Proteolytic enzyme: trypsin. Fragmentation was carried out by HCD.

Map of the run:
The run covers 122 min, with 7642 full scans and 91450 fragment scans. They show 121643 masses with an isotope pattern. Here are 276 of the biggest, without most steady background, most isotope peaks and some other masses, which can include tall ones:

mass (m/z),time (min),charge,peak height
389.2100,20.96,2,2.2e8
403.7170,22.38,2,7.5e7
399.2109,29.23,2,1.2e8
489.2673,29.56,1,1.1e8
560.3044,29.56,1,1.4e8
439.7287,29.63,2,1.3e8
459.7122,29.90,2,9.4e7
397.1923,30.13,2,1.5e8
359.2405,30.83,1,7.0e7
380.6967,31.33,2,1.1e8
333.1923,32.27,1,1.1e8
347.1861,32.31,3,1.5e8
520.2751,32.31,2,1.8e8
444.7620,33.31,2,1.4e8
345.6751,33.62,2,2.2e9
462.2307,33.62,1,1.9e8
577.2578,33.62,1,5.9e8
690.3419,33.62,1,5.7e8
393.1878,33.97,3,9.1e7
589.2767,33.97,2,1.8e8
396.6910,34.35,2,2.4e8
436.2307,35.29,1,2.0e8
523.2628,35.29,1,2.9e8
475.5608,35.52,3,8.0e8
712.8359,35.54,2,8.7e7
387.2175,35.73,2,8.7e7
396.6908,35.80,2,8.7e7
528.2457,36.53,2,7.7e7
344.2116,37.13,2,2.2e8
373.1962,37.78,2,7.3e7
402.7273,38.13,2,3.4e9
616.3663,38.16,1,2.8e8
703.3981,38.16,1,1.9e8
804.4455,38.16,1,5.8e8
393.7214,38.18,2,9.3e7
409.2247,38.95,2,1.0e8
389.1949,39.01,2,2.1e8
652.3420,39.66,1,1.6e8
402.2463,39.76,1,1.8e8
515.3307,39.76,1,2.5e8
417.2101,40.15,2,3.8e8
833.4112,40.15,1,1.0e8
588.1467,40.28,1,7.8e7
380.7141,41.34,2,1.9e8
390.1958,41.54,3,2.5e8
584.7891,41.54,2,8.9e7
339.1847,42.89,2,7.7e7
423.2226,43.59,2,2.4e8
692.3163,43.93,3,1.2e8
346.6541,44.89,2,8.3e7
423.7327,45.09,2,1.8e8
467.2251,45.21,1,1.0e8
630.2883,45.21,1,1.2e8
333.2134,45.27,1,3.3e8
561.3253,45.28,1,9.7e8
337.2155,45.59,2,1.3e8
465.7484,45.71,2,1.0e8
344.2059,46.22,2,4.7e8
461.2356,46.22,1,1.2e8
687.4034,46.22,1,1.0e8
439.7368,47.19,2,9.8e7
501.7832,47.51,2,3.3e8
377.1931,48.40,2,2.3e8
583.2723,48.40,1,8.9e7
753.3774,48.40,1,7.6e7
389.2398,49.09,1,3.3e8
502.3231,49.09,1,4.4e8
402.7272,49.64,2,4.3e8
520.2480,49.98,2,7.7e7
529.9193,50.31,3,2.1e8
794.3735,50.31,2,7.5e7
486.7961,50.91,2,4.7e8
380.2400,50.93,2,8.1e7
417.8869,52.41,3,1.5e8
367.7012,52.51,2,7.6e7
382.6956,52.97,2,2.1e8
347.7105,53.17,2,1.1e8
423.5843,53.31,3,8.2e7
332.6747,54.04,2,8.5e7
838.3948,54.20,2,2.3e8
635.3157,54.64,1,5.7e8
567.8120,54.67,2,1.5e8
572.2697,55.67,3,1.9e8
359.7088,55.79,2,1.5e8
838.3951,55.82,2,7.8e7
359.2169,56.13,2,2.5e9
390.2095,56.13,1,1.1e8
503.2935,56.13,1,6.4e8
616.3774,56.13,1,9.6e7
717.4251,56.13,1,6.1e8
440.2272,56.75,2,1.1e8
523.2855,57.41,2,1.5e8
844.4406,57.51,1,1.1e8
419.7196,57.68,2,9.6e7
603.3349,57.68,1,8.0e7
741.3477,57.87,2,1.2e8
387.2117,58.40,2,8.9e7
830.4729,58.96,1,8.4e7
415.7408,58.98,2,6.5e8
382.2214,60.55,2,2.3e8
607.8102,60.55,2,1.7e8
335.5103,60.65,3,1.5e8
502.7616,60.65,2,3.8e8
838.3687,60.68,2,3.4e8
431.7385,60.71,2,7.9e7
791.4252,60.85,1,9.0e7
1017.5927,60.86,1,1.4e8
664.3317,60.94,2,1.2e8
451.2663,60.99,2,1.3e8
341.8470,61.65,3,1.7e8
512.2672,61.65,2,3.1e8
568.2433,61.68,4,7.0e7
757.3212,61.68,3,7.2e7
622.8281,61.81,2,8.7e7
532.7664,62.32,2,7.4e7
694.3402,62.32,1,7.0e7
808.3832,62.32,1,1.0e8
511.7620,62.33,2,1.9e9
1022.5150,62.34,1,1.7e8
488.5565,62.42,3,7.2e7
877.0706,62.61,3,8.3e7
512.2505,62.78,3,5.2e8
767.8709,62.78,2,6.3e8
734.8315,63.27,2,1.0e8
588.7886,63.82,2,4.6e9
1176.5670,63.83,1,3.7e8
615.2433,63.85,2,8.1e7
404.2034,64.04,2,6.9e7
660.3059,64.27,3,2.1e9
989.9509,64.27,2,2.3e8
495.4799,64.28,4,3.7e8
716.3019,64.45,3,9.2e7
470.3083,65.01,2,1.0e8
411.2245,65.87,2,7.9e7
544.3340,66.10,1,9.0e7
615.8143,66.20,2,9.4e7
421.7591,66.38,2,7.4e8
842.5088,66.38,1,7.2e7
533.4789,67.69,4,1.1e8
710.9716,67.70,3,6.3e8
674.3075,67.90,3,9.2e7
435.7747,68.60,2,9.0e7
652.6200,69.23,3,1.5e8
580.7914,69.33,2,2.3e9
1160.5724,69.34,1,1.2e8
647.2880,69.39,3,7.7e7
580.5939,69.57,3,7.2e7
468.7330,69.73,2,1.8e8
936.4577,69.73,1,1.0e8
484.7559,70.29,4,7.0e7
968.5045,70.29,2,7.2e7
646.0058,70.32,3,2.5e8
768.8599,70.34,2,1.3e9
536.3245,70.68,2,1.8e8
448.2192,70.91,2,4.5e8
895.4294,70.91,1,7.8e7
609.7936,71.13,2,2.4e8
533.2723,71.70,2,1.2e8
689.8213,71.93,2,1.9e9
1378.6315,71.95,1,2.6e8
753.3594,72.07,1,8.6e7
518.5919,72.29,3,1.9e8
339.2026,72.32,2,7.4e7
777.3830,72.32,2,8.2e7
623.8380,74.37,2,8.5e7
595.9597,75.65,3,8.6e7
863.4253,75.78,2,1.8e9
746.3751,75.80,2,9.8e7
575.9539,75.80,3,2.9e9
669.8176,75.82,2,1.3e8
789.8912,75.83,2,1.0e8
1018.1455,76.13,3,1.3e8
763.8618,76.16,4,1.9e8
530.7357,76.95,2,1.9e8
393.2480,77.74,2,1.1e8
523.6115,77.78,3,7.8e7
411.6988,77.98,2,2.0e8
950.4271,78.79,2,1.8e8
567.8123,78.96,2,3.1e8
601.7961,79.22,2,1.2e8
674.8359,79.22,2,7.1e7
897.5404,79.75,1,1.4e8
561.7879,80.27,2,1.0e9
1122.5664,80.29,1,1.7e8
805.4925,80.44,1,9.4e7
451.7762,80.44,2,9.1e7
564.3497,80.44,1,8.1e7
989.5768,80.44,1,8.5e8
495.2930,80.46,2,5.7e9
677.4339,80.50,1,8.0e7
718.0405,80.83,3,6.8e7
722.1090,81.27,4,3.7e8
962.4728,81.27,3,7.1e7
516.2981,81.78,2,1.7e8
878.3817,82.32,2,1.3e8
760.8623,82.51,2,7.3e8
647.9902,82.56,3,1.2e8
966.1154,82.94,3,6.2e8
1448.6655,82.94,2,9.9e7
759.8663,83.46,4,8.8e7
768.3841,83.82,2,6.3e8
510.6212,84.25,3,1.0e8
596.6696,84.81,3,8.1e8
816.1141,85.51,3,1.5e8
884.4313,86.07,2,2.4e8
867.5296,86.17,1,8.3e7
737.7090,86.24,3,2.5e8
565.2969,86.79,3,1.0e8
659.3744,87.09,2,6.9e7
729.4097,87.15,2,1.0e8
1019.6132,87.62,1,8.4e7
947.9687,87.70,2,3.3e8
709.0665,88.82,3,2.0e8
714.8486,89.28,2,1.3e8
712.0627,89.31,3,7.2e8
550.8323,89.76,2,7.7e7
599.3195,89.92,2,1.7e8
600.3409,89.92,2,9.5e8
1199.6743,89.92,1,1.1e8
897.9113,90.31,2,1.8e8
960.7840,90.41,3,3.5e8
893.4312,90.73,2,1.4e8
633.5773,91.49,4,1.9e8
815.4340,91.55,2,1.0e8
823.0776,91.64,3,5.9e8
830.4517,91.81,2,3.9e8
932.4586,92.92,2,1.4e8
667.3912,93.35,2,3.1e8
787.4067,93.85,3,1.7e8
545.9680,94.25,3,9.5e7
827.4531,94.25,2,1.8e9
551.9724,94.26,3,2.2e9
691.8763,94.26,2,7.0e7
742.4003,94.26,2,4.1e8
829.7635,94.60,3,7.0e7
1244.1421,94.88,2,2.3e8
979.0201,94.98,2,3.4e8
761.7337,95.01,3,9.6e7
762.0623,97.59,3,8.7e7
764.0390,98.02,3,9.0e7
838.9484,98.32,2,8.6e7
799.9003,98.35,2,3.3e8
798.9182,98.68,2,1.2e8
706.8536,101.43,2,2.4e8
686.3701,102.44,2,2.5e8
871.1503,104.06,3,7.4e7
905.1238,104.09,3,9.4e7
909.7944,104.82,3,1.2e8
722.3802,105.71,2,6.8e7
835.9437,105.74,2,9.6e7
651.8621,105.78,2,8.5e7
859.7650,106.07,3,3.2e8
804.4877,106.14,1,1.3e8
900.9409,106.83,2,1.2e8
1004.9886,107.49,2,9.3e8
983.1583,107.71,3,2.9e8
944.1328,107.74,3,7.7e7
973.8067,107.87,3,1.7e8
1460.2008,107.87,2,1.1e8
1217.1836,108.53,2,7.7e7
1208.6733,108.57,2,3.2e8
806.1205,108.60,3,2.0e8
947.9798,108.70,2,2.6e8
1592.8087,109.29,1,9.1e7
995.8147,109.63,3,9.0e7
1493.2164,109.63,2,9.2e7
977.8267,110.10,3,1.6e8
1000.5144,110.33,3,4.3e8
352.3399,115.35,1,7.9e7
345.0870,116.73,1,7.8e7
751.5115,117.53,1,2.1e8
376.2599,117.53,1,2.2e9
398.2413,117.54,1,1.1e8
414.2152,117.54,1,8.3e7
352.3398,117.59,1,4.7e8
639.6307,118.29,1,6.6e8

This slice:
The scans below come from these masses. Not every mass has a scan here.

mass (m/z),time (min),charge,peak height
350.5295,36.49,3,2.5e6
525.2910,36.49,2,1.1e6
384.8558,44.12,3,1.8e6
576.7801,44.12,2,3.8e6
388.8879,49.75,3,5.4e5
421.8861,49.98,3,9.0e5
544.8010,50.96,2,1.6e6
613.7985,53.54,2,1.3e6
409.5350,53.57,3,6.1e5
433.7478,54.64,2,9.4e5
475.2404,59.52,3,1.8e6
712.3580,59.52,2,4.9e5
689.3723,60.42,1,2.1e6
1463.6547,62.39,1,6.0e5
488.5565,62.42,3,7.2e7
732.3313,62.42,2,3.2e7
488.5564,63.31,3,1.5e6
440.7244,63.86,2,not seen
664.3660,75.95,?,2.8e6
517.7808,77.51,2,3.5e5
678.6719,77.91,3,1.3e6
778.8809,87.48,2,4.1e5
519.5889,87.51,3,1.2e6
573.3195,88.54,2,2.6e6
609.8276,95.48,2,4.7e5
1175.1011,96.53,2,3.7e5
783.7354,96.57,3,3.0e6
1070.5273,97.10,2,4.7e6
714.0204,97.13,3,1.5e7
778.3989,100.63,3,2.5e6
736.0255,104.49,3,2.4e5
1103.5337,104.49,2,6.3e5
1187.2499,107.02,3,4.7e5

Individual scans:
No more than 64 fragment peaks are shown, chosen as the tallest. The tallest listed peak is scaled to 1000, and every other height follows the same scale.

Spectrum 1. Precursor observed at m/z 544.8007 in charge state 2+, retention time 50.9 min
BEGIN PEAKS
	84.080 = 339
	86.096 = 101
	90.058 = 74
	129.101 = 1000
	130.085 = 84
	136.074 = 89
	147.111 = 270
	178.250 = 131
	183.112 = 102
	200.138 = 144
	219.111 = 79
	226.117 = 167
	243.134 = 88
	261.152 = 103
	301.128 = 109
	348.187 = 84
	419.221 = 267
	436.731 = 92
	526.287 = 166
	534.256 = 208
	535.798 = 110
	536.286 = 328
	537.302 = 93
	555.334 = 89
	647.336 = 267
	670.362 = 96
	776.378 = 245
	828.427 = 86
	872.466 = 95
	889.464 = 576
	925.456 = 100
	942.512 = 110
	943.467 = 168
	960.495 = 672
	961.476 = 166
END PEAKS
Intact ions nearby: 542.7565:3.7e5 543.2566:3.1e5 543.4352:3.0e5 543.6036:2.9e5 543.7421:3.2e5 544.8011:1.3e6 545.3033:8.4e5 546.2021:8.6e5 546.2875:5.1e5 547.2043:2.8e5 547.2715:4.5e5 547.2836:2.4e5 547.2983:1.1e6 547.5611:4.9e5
Explained peaks: 147.111 (y1 +K); 261.152 (y2 +N); 348.187 (y3 +S); 419.221 (y4 +A); 534.256 (y5 +D); 647.336 (y6 +L); 776.378 (y7 +E); 889.464 (y8 +L); 960.495 (y9 +A); 200.138 (b2 +KA); 129.101 (y1-H2O); 130.085 (y1-NH3); 943.467 (y9-NH3); 183.112 (b2-NH3); 925.456 (b9-NH3); 535.798 (precursor-H2O++); 536.286 (precursor-NH3++); 243.134 (int. LE); 84.080 (imm. K-NH3); 86.096 (imm. L/I)
Top candidate: KALELDASNK, probability 0.99

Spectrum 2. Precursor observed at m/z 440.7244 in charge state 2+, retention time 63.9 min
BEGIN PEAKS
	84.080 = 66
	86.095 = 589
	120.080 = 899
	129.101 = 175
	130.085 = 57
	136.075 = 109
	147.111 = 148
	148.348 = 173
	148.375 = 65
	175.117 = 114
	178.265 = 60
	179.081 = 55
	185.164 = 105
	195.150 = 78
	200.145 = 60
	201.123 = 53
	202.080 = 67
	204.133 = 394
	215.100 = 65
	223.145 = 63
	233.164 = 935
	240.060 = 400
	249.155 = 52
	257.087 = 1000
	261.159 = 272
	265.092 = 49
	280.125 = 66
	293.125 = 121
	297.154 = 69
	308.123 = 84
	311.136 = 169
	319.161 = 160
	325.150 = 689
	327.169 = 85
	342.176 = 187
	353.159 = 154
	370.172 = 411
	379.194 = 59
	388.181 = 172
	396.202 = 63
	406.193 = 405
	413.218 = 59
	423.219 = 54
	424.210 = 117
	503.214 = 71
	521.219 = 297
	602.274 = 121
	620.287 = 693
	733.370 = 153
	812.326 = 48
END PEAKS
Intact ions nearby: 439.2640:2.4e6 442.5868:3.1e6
Explained peaks: 147.111 (y1 +K); 204.133 (y2 +G); 319.161 (y3 +N(deam)); 406.193 (y4 +S); 521.219 (y5 +D); 620.287 (y6 +V); 733.370 (y7 +L); 261.159 (b2 +FL); 129.101 (y1-H2O); 130.085 (y1-NH3); 388.181 (y4-H2O); 503.214 (y5-H2O); 602.274 (y6-H2O); 233.164 (a2); 215.100 (int. VD); 84.080 (imm. K-NH3); 86.095 (imm. L/I); 120.080 (imm. F)
Top candidate: FLVDSN(deam)GK, probability 0.99

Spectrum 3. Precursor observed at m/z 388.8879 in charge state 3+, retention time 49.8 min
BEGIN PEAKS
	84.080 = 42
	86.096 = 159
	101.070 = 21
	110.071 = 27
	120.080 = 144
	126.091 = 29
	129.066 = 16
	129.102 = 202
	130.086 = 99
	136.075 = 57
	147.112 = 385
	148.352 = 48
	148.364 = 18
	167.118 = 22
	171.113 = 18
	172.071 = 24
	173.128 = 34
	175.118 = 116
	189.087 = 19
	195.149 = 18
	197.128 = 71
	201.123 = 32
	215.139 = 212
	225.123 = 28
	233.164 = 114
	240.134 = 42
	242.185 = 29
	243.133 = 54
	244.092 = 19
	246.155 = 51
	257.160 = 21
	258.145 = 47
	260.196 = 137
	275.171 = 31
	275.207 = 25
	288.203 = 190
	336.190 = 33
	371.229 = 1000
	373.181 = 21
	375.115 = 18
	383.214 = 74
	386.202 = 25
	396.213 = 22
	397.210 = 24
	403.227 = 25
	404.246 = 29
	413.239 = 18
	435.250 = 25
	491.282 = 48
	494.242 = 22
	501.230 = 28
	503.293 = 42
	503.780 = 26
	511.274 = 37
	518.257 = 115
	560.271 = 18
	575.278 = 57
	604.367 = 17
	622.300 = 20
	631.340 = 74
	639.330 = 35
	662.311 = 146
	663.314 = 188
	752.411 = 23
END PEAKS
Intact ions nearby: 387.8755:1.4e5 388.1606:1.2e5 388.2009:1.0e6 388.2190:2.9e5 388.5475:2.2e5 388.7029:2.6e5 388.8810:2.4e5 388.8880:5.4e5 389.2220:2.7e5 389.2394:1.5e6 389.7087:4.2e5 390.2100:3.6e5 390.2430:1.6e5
Explained peaks: -
Top candidate: unassigned

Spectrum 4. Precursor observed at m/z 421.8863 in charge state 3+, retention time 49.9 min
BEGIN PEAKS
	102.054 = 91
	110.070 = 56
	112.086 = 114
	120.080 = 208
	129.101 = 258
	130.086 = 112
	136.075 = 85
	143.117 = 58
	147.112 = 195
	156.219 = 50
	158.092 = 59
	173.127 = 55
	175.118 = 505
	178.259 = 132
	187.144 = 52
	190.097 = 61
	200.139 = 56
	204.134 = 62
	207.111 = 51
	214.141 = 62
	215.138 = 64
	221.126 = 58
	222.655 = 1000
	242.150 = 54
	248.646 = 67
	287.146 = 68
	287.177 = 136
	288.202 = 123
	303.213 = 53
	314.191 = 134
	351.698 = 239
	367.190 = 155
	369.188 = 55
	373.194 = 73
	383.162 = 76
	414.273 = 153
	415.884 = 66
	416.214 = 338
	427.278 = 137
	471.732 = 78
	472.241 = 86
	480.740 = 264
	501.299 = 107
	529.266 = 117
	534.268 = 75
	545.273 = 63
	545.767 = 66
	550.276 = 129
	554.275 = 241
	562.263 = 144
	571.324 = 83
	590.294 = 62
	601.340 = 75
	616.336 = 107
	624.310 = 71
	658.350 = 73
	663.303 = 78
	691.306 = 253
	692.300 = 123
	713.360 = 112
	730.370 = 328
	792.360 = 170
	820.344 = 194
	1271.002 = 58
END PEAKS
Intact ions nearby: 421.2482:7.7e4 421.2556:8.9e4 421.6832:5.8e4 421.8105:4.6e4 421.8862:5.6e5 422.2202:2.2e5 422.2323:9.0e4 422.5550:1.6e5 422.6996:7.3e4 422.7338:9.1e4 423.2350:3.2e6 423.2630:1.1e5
Explained peaks: 175.118 (y1 +R); 288.202 (y2 +L); 222.655 (y3++ +R); 287.177 (y4++ +E); 351.698 (y5++ +E); 416.214 (y6++ +E); 562.263 (b4); 691.306 (b5 +E); 820.344 (b6 +E); 545.273 (b8++ +RL); 158.092 (y1-NH3); 427.278 (y3-NH3); 214.141 (y3-NH3++); 480.740 (y7-H2O++); 102.054 (a1); 534.268 (a4); 663.303 (a5); 415.884 (precursor-H2O+++); 112.086 (imm. R-NH3); 120.080 (imm. F)
Top candidate: ERFEEERLR, probability 0.95

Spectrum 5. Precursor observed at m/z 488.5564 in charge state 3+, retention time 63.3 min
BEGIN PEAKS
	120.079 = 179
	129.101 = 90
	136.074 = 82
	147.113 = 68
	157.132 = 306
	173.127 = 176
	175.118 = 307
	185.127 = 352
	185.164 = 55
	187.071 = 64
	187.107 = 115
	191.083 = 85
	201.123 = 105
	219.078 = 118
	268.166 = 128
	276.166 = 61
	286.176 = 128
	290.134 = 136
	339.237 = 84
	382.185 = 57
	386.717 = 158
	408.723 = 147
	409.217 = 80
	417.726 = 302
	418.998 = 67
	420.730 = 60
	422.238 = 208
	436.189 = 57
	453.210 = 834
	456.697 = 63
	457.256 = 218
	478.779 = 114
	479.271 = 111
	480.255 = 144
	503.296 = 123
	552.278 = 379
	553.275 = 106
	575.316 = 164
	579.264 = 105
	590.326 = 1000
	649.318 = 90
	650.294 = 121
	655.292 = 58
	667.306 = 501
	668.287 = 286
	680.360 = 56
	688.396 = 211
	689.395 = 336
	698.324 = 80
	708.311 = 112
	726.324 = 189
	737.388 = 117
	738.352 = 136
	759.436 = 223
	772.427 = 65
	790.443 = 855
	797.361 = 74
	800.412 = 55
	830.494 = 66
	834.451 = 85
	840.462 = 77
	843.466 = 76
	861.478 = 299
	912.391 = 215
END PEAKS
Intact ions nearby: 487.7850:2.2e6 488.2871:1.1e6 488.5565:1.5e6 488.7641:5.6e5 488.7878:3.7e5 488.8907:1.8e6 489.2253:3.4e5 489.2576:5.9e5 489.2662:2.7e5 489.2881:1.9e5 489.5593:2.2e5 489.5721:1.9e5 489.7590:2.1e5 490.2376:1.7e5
Explained peaks: 175.118 (y1 +R); 453.210 (y3 +YD); 552.278 (y4 +V); 667.306 (y5 +D); 738.352 (y6 +A); 382.185 (b3 +FPH); 655.292 (b6 +GES); 726.324 (b7 +A); 797.361 (b8 +A); 912.391 (b9 +D); 456.697 (b9++); 436.189 (y3-NH3); 708.311 (b7-H2O); 698.324 (a7); 120.079 (imm. F); 136.074 (imm. Y)
Top candidate: FPHGESAADVYDR, probability 0.99

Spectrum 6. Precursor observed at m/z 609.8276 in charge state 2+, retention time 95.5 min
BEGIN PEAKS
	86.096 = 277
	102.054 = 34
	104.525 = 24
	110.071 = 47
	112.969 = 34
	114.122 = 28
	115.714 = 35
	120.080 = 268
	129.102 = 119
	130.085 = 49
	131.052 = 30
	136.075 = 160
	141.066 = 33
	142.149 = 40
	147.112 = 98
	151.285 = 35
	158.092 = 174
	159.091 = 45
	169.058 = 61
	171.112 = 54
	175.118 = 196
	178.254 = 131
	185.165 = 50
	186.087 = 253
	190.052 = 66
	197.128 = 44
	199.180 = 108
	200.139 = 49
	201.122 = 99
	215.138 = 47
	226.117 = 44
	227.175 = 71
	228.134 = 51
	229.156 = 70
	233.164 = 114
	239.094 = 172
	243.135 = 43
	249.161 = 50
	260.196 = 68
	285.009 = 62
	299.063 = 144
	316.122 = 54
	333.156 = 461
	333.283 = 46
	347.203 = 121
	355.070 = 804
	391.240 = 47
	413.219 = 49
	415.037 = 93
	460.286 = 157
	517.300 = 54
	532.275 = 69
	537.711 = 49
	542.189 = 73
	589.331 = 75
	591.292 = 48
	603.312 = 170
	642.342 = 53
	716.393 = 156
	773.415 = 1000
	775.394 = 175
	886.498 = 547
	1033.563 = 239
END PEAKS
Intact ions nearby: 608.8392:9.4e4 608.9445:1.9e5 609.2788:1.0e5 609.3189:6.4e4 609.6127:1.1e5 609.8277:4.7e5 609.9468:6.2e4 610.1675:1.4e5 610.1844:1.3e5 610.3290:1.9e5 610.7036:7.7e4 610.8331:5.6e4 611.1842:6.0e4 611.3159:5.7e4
Explained peaks: 175.118 (y1 +R); 532.275 (y4 +ELD); 603.312 (y5 +A); 716.393 (y6 +L); 773.415 (y7 +G); 886.498 (y8 +I); 1033.563 (y9 +F); 186.087 (b2 +NA); 333.156 (b3 +F); 169.058 (b2-NH3); 158.092 (a2); 171.112 (int. IG); 215.138 (int. EL-CO); 243.135 (int. EL); 86.096 (imm. L/I); 102.054 (imm. E); 120.080 (imm. F)
Top candidate: NAFIGLAELDR, probability 0.99

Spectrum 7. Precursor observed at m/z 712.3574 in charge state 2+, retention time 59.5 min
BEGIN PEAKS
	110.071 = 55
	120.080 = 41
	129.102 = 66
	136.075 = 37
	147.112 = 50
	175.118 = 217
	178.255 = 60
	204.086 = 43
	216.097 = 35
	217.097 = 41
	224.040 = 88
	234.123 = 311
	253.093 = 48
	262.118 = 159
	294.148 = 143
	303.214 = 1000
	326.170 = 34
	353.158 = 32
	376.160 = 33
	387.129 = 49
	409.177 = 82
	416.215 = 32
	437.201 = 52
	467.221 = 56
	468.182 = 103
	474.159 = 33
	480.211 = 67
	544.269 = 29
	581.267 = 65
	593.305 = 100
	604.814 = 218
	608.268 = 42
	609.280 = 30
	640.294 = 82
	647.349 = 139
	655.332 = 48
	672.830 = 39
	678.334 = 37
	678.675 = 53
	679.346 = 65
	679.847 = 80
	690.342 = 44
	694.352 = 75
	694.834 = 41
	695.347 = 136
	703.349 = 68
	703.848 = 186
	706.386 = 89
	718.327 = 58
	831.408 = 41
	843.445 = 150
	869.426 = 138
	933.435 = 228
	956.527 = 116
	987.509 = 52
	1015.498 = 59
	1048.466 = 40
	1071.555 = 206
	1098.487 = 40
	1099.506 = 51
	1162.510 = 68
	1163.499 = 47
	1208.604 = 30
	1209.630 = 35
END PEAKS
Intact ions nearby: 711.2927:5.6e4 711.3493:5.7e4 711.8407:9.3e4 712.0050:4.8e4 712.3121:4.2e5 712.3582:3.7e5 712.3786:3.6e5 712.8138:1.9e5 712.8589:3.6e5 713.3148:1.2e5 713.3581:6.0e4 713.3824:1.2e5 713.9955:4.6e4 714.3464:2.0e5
Explained peaks: 437.201 (y4); 593.305 (y5 +R); 706.386 (y6 +L); 843.445 (y7 +H); 956.527 (y8 +L); 1071.555 (y9 +D); 1208.604 (y10 +H); 604.814 (y10++); 655.332 (y11++ +T); 216.097 (b2 +NT); 353.158 (b3 +H); 468.182 (b4 +D); 581.267 (b5 +L); 718.327 (b6 +H); 831.408 (b7 +L); 987.509 (b8 +R); 703.349 (precursor-H2O++); 703.848 (precursor-NH3++); 467.221 (int. THDL); 110.071 (imm. H); 136.075 (imm. Y)
Top candidate: NTHDLHLRPGTY, probability 0.99

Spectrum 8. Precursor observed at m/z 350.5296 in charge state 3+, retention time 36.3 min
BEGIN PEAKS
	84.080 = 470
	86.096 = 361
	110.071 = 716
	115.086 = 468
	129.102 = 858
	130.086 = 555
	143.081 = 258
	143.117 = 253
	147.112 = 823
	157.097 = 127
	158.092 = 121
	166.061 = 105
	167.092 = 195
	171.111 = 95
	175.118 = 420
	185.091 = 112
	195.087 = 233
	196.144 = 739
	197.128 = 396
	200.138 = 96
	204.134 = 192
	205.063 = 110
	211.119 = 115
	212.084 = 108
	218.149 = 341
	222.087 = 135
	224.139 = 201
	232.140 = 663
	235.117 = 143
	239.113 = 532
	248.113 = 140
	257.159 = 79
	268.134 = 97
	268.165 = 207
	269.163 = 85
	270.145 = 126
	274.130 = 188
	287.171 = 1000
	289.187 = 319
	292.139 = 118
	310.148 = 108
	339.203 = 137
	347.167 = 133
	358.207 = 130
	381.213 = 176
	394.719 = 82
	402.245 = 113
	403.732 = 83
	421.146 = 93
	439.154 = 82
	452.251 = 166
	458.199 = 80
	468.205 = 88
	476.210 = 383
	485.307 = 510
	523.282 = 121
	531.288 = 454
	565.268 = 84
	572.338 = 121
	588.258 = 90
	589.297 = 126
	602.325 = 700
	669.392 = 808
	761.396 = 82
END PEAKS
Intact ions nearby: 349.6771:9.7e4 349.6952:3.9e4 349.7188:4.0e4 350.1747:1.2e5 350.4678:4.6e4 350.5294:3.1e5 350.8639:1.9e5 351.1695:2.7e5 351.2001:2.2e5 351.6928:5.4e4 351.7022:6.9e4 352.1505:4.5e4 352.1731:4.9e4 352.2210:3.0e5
Explained peaks: 147.112 (y1 +K); 218.149 (y2 +A); 289.187 (y3 +A); 485.307 (y5 +PV); 572.338 (y6 +S); 669.392 (y7 +P); 403.732 (y8++ +H); 143.081 (b2 +AA); 565.268 (b6); 761.396 (b8 +PV); 129.102 (y1-H2O); 130.086 (y1-NH3); 200.138 (y2-H2O); 394.719 (y8-H2O++); 115.086 (a2); 268.165 (int. PVA); 292.139 (int. ATH-H2O); 310.148 (int. ATH); 339.203 (int. PVAA); 381.213 (int. PSPV); 452.251 (int. PSPVA); 84.080 (imm. K-NH3); 110.071 (imm. H)
Top candidate: AATHPSPVAAK, probability 0.99

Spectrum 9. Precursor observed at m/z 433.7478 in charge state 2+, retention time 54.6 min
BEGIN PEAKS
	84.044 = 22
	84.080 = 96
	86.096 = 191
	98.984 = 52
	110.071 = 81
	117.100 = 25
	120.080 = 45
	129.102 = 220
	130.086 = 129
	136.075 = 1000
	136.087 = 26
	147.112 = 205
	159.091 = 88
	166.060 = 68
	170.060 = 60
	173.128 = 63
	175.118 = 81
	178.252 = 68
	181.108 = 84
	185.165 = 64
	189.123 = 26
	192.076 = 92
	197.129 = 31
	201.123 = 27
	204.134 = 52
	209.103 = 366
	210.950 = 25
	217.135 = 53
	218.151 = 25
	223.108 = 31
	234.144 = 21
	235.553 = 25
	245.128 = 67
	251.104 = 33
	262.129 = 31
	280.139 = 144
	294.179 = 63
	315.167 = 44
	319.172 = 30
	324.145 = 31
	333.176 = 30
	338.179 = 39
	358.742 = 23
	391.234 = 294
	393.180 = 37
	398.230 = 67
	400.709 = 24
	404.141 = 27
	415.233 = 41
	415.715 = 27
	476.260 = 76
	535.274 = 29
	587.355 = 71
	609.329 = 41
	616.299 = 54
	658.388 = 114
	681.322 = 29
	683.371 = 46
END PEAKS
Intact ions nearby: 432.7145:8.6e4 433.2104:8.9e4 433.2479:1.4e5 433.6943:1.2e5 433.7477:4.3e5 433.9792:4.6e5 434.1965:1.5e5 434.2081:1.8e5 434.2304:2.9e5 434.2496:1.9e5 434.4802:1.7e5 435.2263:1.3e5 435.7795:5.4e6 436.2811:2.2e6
Explained peaks: 147.112 (y1 +K); 294.179 (y2 +F); 391.234 (y3 +P); 587.355 (y5 +PV); 658.388 (y6 +A); 398.230 (y7++ +H); 209.103 (b2 +AH); 280.139 (b3 +A); 476.260 (b5 +PV); 129.102 (y1-H2O); 130.086 (y1-NH3); 262.129 (b3-H2O); 181.108 (a2); 84.080 (imm. K-NH3); 110.071 (imm. H); 120.080 (imm. F)
Top candidate: AHAPVPFK, probability 0.99

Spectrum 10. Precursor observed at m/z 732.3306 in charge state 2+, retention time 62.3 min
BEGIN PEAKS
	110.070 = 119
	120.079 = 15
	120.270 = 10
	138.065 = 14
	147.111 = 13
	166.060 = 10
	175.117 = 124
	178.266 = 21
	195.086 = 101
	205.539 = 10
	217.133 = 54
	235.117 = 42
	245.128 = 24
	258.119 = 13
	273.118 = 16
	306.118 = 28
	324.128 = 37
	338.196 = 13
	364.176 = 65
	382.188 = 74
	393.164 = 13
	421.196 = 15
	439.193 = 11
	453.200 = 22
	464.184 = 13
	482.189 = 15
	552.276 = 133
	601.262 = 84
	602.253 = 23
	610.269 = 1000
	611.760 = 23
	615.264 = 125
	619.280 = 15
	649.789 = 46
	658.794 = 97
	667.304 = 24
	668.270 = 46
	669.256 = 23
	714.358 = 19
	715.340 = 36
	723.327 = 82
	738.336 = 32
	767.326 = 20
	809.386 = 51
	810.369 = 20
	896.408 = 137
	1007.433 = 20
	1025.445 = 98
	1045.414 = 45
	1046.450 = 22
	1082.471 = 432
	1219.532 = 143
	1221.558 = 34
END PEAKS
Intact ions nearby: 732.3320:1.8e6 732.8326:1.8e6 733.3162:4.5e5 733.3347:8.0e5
Same neutral mass as scan 5, at another charge. Recurring here: scan 5's b3, y1, y4, y5 and y6.
Explained peaks: 175.117 (y1 +R); 552.276 (y4 +VYD); 667.304 (y5 +D); 738.336 (y6 +A); 809.386 (y7 +A); 896.408 (y8 +S); 1025.445 (y9 +E); 1082.471 (y10 +G); 1219.532 (y11 +H); 610.269 (y11++); 658.794 (y12++ +P); 245.128 (b2 +FP); 382.188 (b3 +H); 273.118 (y2-NH3); 1007.433 (y9-H2O); 601.262 (y11-H2O++); 649.789 (y12-H2O++); 364.176 (b3-H2O); 421.196 (b4-H2O); 217.133 (a2); 723.327 (precursor-H2O++); 195.086 (int. HG); 235.117 (int. PH); 306.118 (int. HGE-H2O); 324.128 (int. HGE); 110.070 (imm. H); 120.079 (imm. F)
Top candidate: FPHGESAADVYDR, probability 0.99

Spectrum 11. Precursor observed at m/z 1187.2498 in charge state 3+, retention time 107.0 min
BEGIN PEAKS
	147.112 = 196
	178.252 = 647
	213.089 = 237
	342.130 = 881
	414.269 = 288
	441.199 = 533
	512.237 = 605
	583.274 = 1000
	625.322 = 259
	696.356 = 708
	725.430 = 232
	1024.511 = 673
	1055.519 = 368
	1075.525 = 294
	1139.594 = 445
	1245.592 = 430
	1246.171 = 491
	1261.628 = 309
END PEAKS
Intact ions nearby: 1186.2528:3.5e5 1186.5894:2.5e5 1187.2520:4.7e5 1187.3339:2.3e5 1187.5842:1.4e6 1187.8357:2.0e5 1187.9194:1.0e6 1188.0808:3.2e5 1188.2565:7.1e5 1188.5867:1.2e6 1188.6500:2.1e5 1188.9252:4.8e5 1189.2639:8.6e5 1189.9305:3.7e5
Explained peaks: 147.112 (y1 +K); 1024.511 (y9); 213.089 (b2 +DP); 342.130 (b3 +E); 441.199 (b4 +V); 512.237 (b5 +A); 583.274 (b6 +A); 696.356 (b7 +I)
Top candidate: DPEVAAIMQDPVMQSILQQAQQNPAALQEHMK, probability 0.90

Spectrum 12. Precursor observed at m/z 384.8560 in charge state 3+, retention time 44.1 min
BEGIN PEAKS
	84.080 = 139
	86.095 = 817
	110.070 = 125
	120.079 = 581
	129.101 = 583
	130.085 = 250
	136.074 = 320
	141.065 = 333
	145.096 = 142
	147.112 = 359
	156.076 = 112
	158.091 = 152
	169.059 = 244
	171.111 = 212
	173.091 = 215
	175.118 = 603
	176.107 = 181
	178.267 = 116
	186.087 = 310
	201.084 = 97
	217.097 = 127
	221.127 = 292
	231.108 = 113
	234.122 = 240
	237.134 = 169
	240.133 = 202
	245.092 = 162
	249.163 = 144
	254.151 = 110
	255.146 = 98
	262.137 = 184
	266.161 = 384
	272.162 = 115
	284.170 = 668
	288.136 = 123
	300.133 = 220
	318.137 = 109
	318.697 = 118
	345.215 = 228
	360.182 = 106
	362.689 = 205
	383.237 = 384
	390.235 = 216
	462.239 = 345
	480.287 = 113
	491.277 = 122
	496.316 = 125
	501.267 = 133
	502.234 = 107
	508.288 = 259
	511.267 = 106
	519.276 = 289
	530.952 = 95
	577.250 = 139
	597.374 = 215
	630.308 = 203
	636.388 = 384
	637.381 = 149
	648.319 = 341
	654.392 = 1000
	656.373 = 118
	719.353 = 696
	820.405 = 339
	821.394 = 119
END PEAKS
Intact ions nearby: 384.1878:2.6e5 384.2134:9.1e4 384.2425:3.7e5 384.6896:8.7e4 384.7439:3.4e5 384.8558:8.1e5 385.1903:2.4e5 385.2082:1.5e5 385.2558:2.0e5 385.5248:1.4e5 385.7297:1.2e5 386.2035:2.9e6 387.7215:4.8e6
Explained peaks: 147.112 (y1 +K); 262.137 (y2 +D); 390.235 (y3 +K); 519.276 (y4 +E); 648.319 (y5 +E); 719.353 (y6 +A); 360.182 (y6++); 820.405 (y7 +T); 186.087 (b2 +AN); 129.101 (y1-H2O); 130.085 (y1-NH3); 501.267 (y4-H2O); 630.308 (y5-H2O); 169.059 (b2-NH3); 158.091 (a2); 84.080 (imm. K-NH3); 120.079 (imm. F)
Top candidate: ANFTAEEKDK, probability 0.99

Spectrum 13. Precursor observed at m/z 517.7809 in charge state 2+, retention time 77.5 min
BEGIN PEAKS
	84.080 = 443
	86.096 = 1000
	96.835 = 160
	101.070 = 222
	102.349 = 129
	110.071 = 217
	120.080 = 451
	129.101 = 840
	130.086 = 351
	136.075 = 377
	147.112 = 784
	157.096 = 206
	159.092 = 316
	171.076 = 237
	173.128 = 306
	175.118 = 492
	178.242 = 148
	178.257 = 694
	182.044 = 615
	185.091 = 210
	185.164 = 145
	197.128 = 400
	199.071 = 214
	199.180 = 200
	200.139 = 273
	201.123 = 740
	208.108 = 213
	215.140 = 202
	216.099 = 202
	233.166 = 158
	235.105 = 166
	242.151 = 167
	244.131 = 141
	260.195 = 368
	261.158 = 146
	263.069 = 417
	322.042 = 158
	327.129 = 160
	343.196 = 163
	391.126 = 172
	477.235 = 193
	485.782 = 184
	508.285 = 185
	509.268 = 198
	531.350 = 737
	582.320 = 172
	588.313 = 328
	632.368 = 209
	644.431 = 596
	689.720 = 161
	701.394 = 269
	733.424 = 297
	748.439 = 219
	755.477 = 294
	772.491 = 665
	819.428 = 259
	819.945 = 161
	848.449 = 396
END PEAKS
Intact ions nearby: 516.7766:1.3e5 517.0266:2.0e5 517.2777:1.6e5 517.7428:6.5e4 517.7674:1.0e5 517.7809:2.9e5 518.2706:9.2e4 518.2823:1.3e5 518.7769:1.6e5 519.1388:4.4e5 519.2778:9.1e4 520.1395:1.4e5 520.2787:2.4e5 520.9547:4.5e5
Explained peaks: 147.112 (y1 +K); 260.195 (y2 +L); 531.350 (y5 +SAI); 644.431 (y6 +I); 772.491 (y7 +Q); 263.069 (b2 +DM(ox)); 391.126 (b3 +Q); 129.101 (y1-H2O); 130.086 (y1-NH3); 199.071 (b2-CH4SO); 327.129 (b3-CH4SO); 485.782 (precursor-CH4SO++); 509.268 (precursor-NH3++); 84.080 (imm. K-NH3); 86.096 (imm. L/I); 101.070 (imm. Q)
Top candidate: DM(ox)QISAILK, probability 0.99

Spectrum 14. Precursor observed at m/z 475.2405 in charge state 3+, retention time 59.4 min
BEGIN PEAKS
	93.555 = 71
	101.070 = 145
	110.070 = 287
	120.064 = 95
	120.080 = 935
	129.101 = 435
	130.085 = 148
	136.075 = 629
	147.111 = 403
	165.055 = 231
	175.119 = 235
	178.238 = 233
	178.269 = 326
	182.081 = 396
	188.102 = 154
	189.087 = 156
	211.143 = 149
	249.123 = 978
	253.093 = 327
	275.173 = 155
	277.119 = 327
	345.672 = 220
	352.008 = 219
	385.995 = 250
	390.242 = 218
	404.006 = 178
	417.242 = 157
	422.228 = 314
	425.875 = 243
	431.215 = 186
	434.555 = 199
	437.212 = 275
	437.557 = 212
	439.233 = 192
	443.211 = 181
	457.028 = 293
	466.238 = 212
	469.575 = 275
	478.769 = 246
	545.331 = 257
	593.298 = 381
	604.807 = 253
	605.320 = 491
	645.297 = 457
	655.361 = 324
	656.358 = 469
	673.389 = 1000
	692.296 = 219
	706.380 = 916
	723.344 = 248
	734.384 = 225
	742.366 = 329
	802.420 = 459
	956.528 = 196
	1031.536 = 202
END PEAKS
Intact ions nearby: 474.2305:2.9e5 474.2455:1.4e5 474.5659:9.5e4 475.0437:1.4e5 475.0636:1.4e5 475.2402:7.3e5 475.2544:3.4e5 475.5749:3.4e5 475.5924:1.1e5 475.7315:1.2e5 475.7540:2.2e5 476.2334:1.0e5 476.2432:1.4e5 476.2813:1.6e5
Same neutral mass as scan 7, in a different charge state and at about the same time. The peaks in common include that scan's y4, y5, y6, y8 and y10++.
Explained peaks: 182.081 (y1 +Y); 437.212 (y4 +PGT); 593.298 (y5 +R); 706.380 (y6 +L); 422.228 (y7++ +H); 956.528 (y8 +L); 478.769 (y8++); 604.807 (y10++ +HD); 188.102 (a2); 469.575 (precursor-NH3+++); 110.070 (imm. H); 136.075 (imm. Y)
Top candidate: NTHDLHLRPGTY, probability 0.99

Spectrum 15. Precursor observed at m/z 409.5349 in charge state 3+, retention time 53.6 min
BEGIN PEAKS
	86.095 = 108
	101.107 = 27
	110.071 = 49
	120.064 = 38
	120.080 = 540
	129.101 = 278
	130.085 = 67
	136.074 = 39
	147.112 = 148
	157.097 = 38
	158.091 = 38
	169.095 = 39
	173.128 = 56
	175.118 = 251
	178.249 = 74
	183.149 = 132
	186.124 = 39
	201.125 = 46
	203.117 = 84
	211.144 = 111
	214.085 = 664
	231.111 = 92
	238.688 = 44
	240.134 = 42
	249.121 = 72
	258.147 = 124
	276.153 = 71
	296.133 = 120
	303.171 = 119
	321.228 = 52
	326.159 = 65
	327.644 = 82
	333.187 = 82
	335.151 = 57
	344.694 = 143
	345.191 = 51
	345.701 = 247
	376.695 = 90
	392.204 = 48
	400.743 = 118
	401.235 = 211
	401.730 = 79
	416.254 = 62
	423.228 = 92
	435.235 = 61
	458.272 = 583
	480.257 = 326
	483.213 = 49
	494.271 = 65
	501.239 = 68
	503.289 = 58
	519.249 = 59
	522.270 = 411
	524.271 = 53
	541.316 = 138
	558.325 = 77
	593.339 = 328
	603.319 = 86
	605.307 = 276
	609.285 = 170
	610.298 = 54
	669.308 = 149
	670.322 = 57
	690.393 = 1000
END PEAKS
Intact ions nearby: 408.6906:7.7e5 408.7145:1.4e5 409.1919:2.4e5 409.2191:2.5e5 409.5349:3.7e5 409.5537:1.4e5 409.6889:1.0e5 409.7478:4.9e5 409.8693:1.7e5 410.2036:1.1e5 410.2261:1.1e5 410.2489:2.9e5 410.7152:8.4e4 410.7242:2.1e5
Explained peaks: 147.112 (y1 +K); 276.153 (y2 +E); 423.228 (y3 +F); 494.271 (y4 +A); 609.285 (y5 +D); 519.249 (b5); 129.101 (y1-H2O); 130.085 (y1-NH3); 258.147 (y2-H2O); 501.239 (b5-H2O); 101.107 (imm. K); 120.080 (imm. F)
Top candidate: TKDSSVDAFEK, probability 0.99
Looks chimeric with: KPLFASR (2+), giving 175.118 (y1); 333.187 (y3); 480.257 (y4); 593.339 (y5); 690.393 (y6)

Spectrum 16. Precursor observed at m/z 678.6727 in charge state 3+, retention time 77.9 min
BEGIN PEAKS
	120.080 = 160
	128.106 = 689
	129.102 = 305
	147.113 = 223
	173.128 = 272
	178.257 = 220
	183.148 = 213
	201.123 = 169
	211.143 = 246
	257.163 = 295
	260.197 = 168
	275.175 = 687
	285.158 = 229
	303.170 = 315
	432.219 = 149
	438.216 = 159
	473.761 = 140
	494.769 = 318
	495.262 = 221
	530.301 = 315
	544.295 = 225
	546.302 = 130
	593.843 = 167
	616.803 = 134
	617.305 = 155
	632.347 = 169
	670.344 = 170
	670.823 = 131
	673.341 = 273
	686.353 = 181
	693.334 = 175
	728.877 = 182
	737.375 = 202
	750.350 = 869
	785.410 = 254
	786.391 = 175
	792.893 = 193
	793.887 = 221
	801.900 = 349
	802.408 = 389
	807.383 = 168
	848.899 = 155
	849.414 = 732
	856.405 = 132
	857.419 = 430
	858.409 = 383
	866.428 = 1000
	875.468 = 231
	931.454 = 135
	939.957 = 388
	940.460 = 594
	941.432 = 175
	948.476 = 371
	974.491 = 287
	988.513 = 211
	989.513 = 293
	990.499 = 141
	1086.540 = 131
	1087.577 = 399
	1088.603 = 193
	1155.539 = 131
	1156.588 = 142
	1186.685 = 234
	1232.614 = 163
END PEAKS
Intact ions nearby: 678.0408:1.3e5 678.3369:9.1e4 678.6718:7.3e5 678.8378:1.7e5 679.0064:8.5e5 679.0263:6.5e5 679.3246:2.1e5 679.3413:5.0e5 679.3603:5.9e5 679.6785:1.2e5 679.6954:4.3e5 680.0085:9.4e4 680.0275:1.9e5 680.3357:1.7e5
Explained peaks: 147.113 (y1 +K); 260.197 (y2 +L); 1232.614 (y10); 616.803 (y10++); 673.341 (y11++ +L); 737.375 (y12++ +Q); 801.900 (y13++ +E); 866.428 (y14++ +E); 939.957 (y15++ +F); 303.170 (b2 +(ac)-LF); 432.219 (b3 +E); 802.408 (b6 +EQL); 129.102 (y1-H2O); 857.419 (y7-H2O); 858.409 (y7-NH3); 728.877 (y12-NH3++); 792.893 (y13-H2O++); 931.454 (y15-NH3++); 285.158 (b2-H2O); 750.350 (b12-H2O++); 128.106 (a1); 275.175 (a2); 120.080 (imm. F); 617.305 (y10++ iso1); 940.460 (y15++ iso1)
Top candidate: (ac)-LFEEQLDKNNEDEKLK, probability 0.60

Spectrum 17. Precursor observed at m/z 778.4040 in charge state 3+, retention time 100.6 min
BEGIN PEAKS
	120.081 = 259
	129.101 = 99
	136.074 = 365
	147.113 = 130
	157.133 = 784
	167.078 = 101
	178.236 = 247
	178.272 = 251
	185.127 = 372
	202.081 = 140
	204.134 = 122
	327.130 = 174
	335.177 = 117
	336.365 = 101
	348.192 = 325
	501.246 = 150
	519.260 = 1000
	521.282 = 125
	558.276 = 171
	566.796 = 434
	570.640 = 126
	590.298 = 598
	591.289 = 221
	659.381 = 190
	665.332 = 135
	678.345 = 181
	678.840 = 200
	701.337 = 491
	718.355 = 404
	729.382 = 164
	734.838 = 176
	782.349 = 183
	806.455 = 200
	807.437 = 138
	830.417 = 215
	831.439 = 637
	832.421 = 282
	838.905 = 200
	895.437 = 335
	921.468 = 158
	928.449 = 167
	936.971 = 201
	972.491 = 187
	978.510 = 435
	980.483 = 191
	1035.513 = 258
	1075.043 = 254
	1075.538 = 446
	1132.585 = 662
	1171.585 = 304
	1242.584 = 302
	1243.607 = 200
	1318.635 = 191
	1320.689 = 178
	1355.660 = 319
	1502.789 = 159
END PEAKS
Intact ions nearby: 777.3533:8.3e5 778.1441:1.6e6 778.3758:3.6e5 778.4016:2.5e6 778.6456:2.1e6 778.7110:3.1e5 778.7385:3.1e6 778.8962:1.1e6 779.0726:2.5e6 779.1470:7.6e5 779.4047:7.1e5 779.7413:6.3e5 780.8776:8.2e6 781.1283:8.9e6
Explained peaks: 147.113 (y1 +K); 204.134 (y2 +G); 335.177 (y3 +M); 519.260 (y5 +PS); 590.298 (y6 +A); 718.355 (y7 +Q); 831.439 (y8 +L); 978.510 (y9 +F); 936.971 (y17++); 1075.043 (y19++ +YI); 185.127 (b2 +AI); 348.192 (b3 +Y); 928.449 (b8); 678.345 (b12++); 129.101 (y1-H2O); 501.246 (y5-H2O); 701.337 (y7-NH3); 157.133 (a2); 120.081 (imm. F); 136.074 (imm. Y); 1075.538 (y19++ iso1)
Top candidate: AIYIDQSHSLNLFLQAPSMGK, probability 0.99

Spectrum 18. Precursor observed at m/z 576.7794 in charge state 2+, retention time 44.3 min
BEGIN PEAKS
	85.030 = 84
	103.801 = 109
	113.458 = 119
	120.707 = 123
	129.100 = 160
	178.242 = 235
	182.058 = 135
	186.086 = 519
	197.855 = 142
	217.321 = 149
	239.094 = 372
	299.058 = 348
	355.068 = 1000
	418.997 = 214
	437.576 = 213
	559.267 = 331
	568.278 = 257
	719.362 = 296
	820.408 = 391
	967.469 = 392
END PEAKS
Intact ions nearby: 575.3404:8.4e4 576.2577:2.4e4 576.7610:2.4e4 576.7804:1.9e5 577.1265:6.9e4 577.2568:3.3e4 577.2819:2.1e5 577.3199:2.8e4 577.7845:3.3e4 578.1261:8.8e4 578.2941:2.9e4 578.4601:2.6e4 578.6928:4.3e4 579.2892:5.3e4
Same neutral mass as scan 12, at another charge and at about the same time. The peaks in common include that scan's b2, y6 and y7.
Explained peaks: 719.362 (y6); 820.408 (y7 +T); 967.469 (y8 +F); 186.086 (b2 +AN); 568.278 (precursor-NH3++)
Top candidate: ANFTAEEKDK, probability 0.90

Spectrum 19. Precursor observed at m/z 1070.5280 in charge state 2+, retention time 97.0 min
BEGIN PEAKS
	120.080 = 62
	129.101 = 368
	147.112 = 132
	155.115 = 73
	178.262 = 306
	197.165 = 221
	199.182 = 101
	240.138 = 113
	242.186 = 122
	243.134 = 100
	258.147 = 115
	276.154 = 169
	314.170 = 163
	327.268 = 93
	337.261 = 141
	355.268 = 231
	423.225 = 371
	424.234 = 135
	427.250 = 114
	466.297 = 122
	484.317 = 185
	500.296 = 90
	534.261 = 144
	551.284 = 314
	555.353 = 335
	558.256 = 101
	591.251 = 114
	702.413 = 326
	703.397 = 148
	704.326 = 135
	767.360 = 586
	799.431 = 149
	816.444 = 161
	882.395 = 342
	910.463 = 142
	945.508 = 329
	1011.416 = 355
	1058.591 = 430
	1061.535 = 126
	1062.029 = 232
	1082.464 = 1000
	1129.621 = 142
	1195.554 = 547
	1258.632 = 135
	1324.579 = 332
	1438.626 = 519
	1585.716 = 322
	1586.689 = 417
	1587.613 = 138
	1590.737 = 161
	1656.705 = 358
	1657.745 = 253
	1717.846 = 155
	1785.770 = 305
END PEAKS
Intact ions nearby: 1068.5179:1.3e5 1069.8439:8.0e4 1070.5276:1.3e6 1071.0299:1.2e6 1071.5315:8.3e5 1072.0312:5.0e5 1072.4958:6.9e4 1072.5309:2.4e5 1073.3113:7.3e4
Explained peaks: 147.112 (y1 +K); 276.154 (y2 +E); 423.225 (y3 +F); 551.284 (y4 +Q); 767.360 (y6 +SE); 882.395 (y7 +D); 1011.416 (y8 +E); 1082.464 (y9 +A); 1195.554 (y10 +I); 1324.579 (y11 +E); 1438.626 (y12 +N); 1585.716 (y13 +F); 1785.770 (y15 +EA); 242.186 (b2 +KL); 355.268 (b3 +I); 484.317 (b4 +E); 555.353 (b5 +A); 702.413 (b6 +F); 945.508 (b8 +NE); 1058.591 (b9 +I); 1129.621 (b10 +A); 1717.846 (b15); 129.101 (y1-H2O); 258.147 (y2-H2O); 534.261 (y4-NH3); 337.261 (b3-H2O); 466.297 (b4-H2O); 799.431 (b7-NH3); 1061.535 (precursor-H2O++); 1062.029 (precursor-NH3++); 243.134 (int. IE); 314.170 (int. IEA); 120.080 (imm. F)
Top candidate: KLIEAFNEIAEDSEQFEK, probability 0.99

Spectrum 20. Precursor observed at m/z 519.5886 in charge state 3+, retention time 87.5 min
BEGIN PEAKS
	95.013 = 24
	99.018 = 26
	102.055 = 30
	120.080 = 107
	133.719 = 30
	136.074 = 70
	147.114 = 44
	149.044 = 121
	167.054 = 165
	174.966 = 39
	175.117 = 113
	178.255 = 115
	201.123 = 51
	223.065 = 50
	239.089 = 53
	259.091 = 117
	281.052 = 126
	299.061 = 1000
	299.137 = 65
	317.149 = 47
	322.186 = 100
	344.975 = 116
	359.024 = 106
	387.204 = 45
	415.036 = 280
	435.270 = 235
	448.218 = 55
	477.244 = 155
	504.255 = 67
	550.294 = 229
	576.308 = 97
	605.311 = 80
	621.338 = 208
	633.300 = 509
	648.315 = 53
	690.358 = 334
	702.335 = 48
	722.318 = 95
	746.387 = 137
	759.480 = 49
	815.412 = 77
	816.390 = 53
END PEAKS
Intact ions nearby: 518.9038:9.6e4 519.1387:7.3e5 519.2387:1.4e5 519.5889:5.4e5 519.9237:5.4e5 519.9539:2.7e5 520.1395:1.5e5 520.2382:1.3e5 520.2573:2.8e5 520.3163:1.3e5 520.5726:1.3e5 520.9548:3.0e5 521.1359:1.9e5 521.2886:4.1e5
Explained peaks: 175.117 (y1 +R); 322.186 (y2 +F); 435.270 (y3 +L); 550.294 (y4 +D); 504.255 (b4); 633.300 (b5 +E); 317.149 (b5++); 746.387 (b6 +L); 102.055 (imm. E); 120.080 (imm. F)
Top candidate: ARFEELC[+71.0371]SDLFR, probability 0.90

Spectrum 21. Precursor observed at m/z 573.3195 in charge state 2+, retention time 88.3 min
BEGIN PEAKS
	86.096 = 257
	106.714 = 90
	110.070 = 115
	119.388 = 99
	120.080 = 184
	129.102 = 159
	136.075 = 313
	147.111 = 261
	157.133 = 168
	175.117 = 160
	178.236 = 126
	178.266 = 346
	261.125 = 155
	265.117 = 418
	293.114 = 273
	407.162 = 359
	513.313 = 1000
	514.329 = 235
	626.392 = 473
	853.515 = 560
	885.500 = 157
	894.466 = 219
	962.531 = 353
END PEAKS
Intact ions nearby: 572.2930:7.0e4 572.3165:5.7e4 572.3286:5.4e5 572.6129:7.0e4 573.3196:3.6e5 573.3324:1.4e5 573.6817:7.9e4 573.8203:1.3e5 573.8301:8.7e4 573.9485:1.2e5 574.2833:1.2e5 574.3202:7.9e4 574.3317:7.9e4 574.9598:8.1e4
Explained peaks: 175.117 (y1 +R); 513.313 (y4 +PQL); 626.392 (y5 +L); 853.515 (y7 +NL); 293.114 (b2 +YE); 407.162 (b3 +N); 265.117 (a2); 86.096 (imm. L/I); 136.075 (imm. Y)
Top candidate: YENLLPQLR, probability 0.99

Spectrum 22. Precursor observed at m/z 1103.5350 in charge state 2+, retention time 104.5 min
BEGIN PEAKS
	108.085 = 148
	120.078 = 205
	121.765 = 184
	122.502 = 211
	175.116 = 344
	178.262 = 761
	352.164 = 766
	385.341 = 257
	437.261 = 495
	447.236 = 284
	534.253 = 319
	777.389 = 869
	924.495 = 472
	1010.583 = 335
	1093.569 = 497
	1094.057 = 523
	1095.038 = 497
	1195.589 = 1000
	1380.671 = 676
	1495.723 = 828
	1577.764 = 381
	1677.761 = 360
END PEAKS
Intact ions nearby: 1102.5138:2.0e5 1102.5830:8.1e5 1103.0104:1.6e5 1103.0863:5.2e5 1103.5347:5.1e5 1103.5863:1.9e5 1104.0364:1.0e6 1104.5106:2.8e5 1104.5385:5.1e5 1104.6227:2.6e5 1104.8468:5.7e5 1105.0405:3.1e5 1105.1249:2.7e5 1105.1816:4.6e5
Explained peaks: 175.116 (y1 +R); 447.236 (y4 +GNT); 534.253 (y5 +S); 777.389 (y8 +GSV); 1195.589 (y12); 1380.671 (y14 +GQ); 1495.723 (y15 +D); 352.164 (b3 +FGF); 1095.038 (precursor-NH3++); 120.078 (imm. F)
Top candidate: FGFIVM(ox)DGQGTLFGSVSGNTR, probability 0.90

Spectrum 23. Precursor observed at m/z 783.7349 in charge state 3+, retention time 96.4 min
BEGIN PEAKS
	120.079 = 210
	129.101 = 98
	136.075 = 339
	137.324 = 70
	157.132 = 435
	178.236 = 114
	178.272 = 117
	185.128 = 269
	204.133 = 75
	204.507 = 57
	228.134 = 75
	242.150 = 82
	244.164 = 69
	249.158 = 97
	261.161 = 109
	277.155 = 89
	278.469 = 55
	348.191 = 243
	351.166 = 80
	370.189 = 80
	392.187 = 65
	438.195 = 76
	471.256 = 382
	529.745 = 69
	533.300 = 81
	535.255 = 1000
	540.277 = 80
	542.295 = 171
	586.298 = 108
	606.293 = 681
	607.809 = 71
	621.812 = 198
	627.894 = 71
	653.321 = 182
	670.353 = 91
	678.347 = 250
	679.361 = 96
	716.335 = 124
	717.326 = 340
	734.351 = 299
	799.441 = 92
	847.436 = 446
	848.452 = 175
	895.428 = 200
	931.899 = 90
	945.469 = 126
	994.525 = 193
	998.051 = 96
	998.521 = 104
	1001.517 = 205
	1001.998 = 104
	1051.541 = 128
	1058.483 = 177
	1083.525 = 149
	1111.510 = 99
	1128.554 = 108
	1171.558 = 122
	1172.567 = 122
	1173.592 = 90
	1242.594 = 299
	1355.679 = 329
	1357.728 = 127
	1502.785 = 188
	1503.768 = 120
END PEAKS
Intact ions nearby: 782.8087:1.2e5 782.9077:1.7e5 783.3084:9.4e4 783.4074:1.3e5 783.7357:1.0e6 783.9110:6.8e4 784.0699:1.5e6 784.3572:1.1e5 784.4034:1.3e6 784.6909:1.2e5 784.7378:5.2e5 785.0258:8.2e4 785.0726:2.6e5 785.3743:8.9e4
Relative to scan 17, the neutral mass is about 15.99 Da heavier. Shared peaks include that scan's b2, b3, b12++ and y2. Moved by the same mass: scan 17's y3 to 351.166, y5 to 535.255, y6 to 606.293, y7 to 734.351, y8 to 847.436.
Explained peaks: 204.133 (y2 +GK); 351.166 (y3 +M(ox)); 438.195 (y4 +S); 535.255 (y5 +P); 606.293 (y6 +A); 734.351 (y7 +Q); 847.436 (y8 +L); 1001.517 (y18++); 185.128 (b2 +AI); 348.191 (b3 +Y); 1128.554 (b10); 1242.594 (b11 +N); 621.812 (b11++); 1355.679 (b12 +L); 678.347 (b12++); 1502.785 (b13 +F); 129.101 (y1-H2O); 471.256 (y5-CH4SO); 542.295 (y6-CH4SO); 670.353 (y7-CH4SO); 716.335 (y7-H2O); 717.326 (y7-NH3); 157.132 (a2); 228.134 (int. LN); 242.150 (int. LQ); 249.158 (int. IY-CO); 261.161 (int. LF); 277.155 (int. IY); 120.079 (imm. F); 136.075 (imm. Y)
Top candidate: AIYIDQSHSLNLFLQAPSM(ox)GK, probability 0.99

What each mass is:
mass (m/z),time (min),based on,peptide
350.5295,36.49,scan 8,AATHPSPVAAK
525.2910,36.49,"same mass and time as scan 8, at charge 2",AATHPSPVAAK
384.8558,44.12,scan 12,ANFTAEEKDK
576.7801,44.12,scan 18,ANFTAEEKDK
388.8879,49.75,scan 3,unlabelled
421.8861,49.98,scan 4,ERFEEERLR
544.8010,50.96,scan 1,KALELDASNK
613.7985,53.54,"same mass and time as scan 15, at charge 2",TKDSSVDAFEK
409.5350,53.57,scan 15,TKDSSVDAFEK
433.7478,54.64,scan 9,AHAPVPFK
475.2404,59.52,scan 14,NTHDLHLRPGTY
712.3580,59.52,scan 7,NTHDLHLRPGTY
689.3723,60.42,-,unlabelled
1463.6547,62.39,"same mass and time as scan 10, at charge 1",FPHGESAADVYDR
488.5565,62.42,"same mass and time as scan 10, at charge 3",FPHGESAADVYDR
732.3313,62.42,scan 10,FPHGESAADVYDR
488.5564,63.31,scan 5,FPHGESAADVYDR
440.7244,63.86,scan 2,FLVDSN(deam)GK
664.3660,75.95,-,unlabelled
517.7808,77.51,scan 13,DM(ox)QISAILK
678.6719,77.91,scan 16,(ac)-LFEEQLDKNNEDEKLK (uncertain)
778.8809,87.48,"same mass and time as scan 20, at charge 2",ARFEELC[+71.0371]SDLFR
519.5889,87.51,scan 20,ARFEELC[+71.0371]SDLFR
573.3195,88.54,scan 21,YENLLPQLR
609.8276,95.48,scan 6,NAFIGLAELDR
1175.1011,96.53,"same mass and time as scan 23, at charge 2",AIYIDQSHSLNLFLQAPSM(ox)GK
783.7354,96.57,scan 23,AIYIDQSHSLNLFLQAPSM(ox)GK
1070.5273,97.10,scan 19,KLIEAFNEIAEDSEQFEK
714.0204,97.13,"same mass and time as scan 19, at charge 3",KLIEAFNEIAEDSEQFEK
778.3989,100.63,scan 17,AIYIDQSHSLNLFLQAPSMGK
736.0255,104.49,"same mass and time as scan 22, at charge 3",FGFIVM(ox)DGQGTLFGSVSGNTR
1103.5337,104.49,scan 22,FGFIVM(ox)DGQGTLFGSVSGNTR
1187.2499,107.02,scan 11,DPEVAAIMQDPVMQSILQQAQQNPAALQEHMK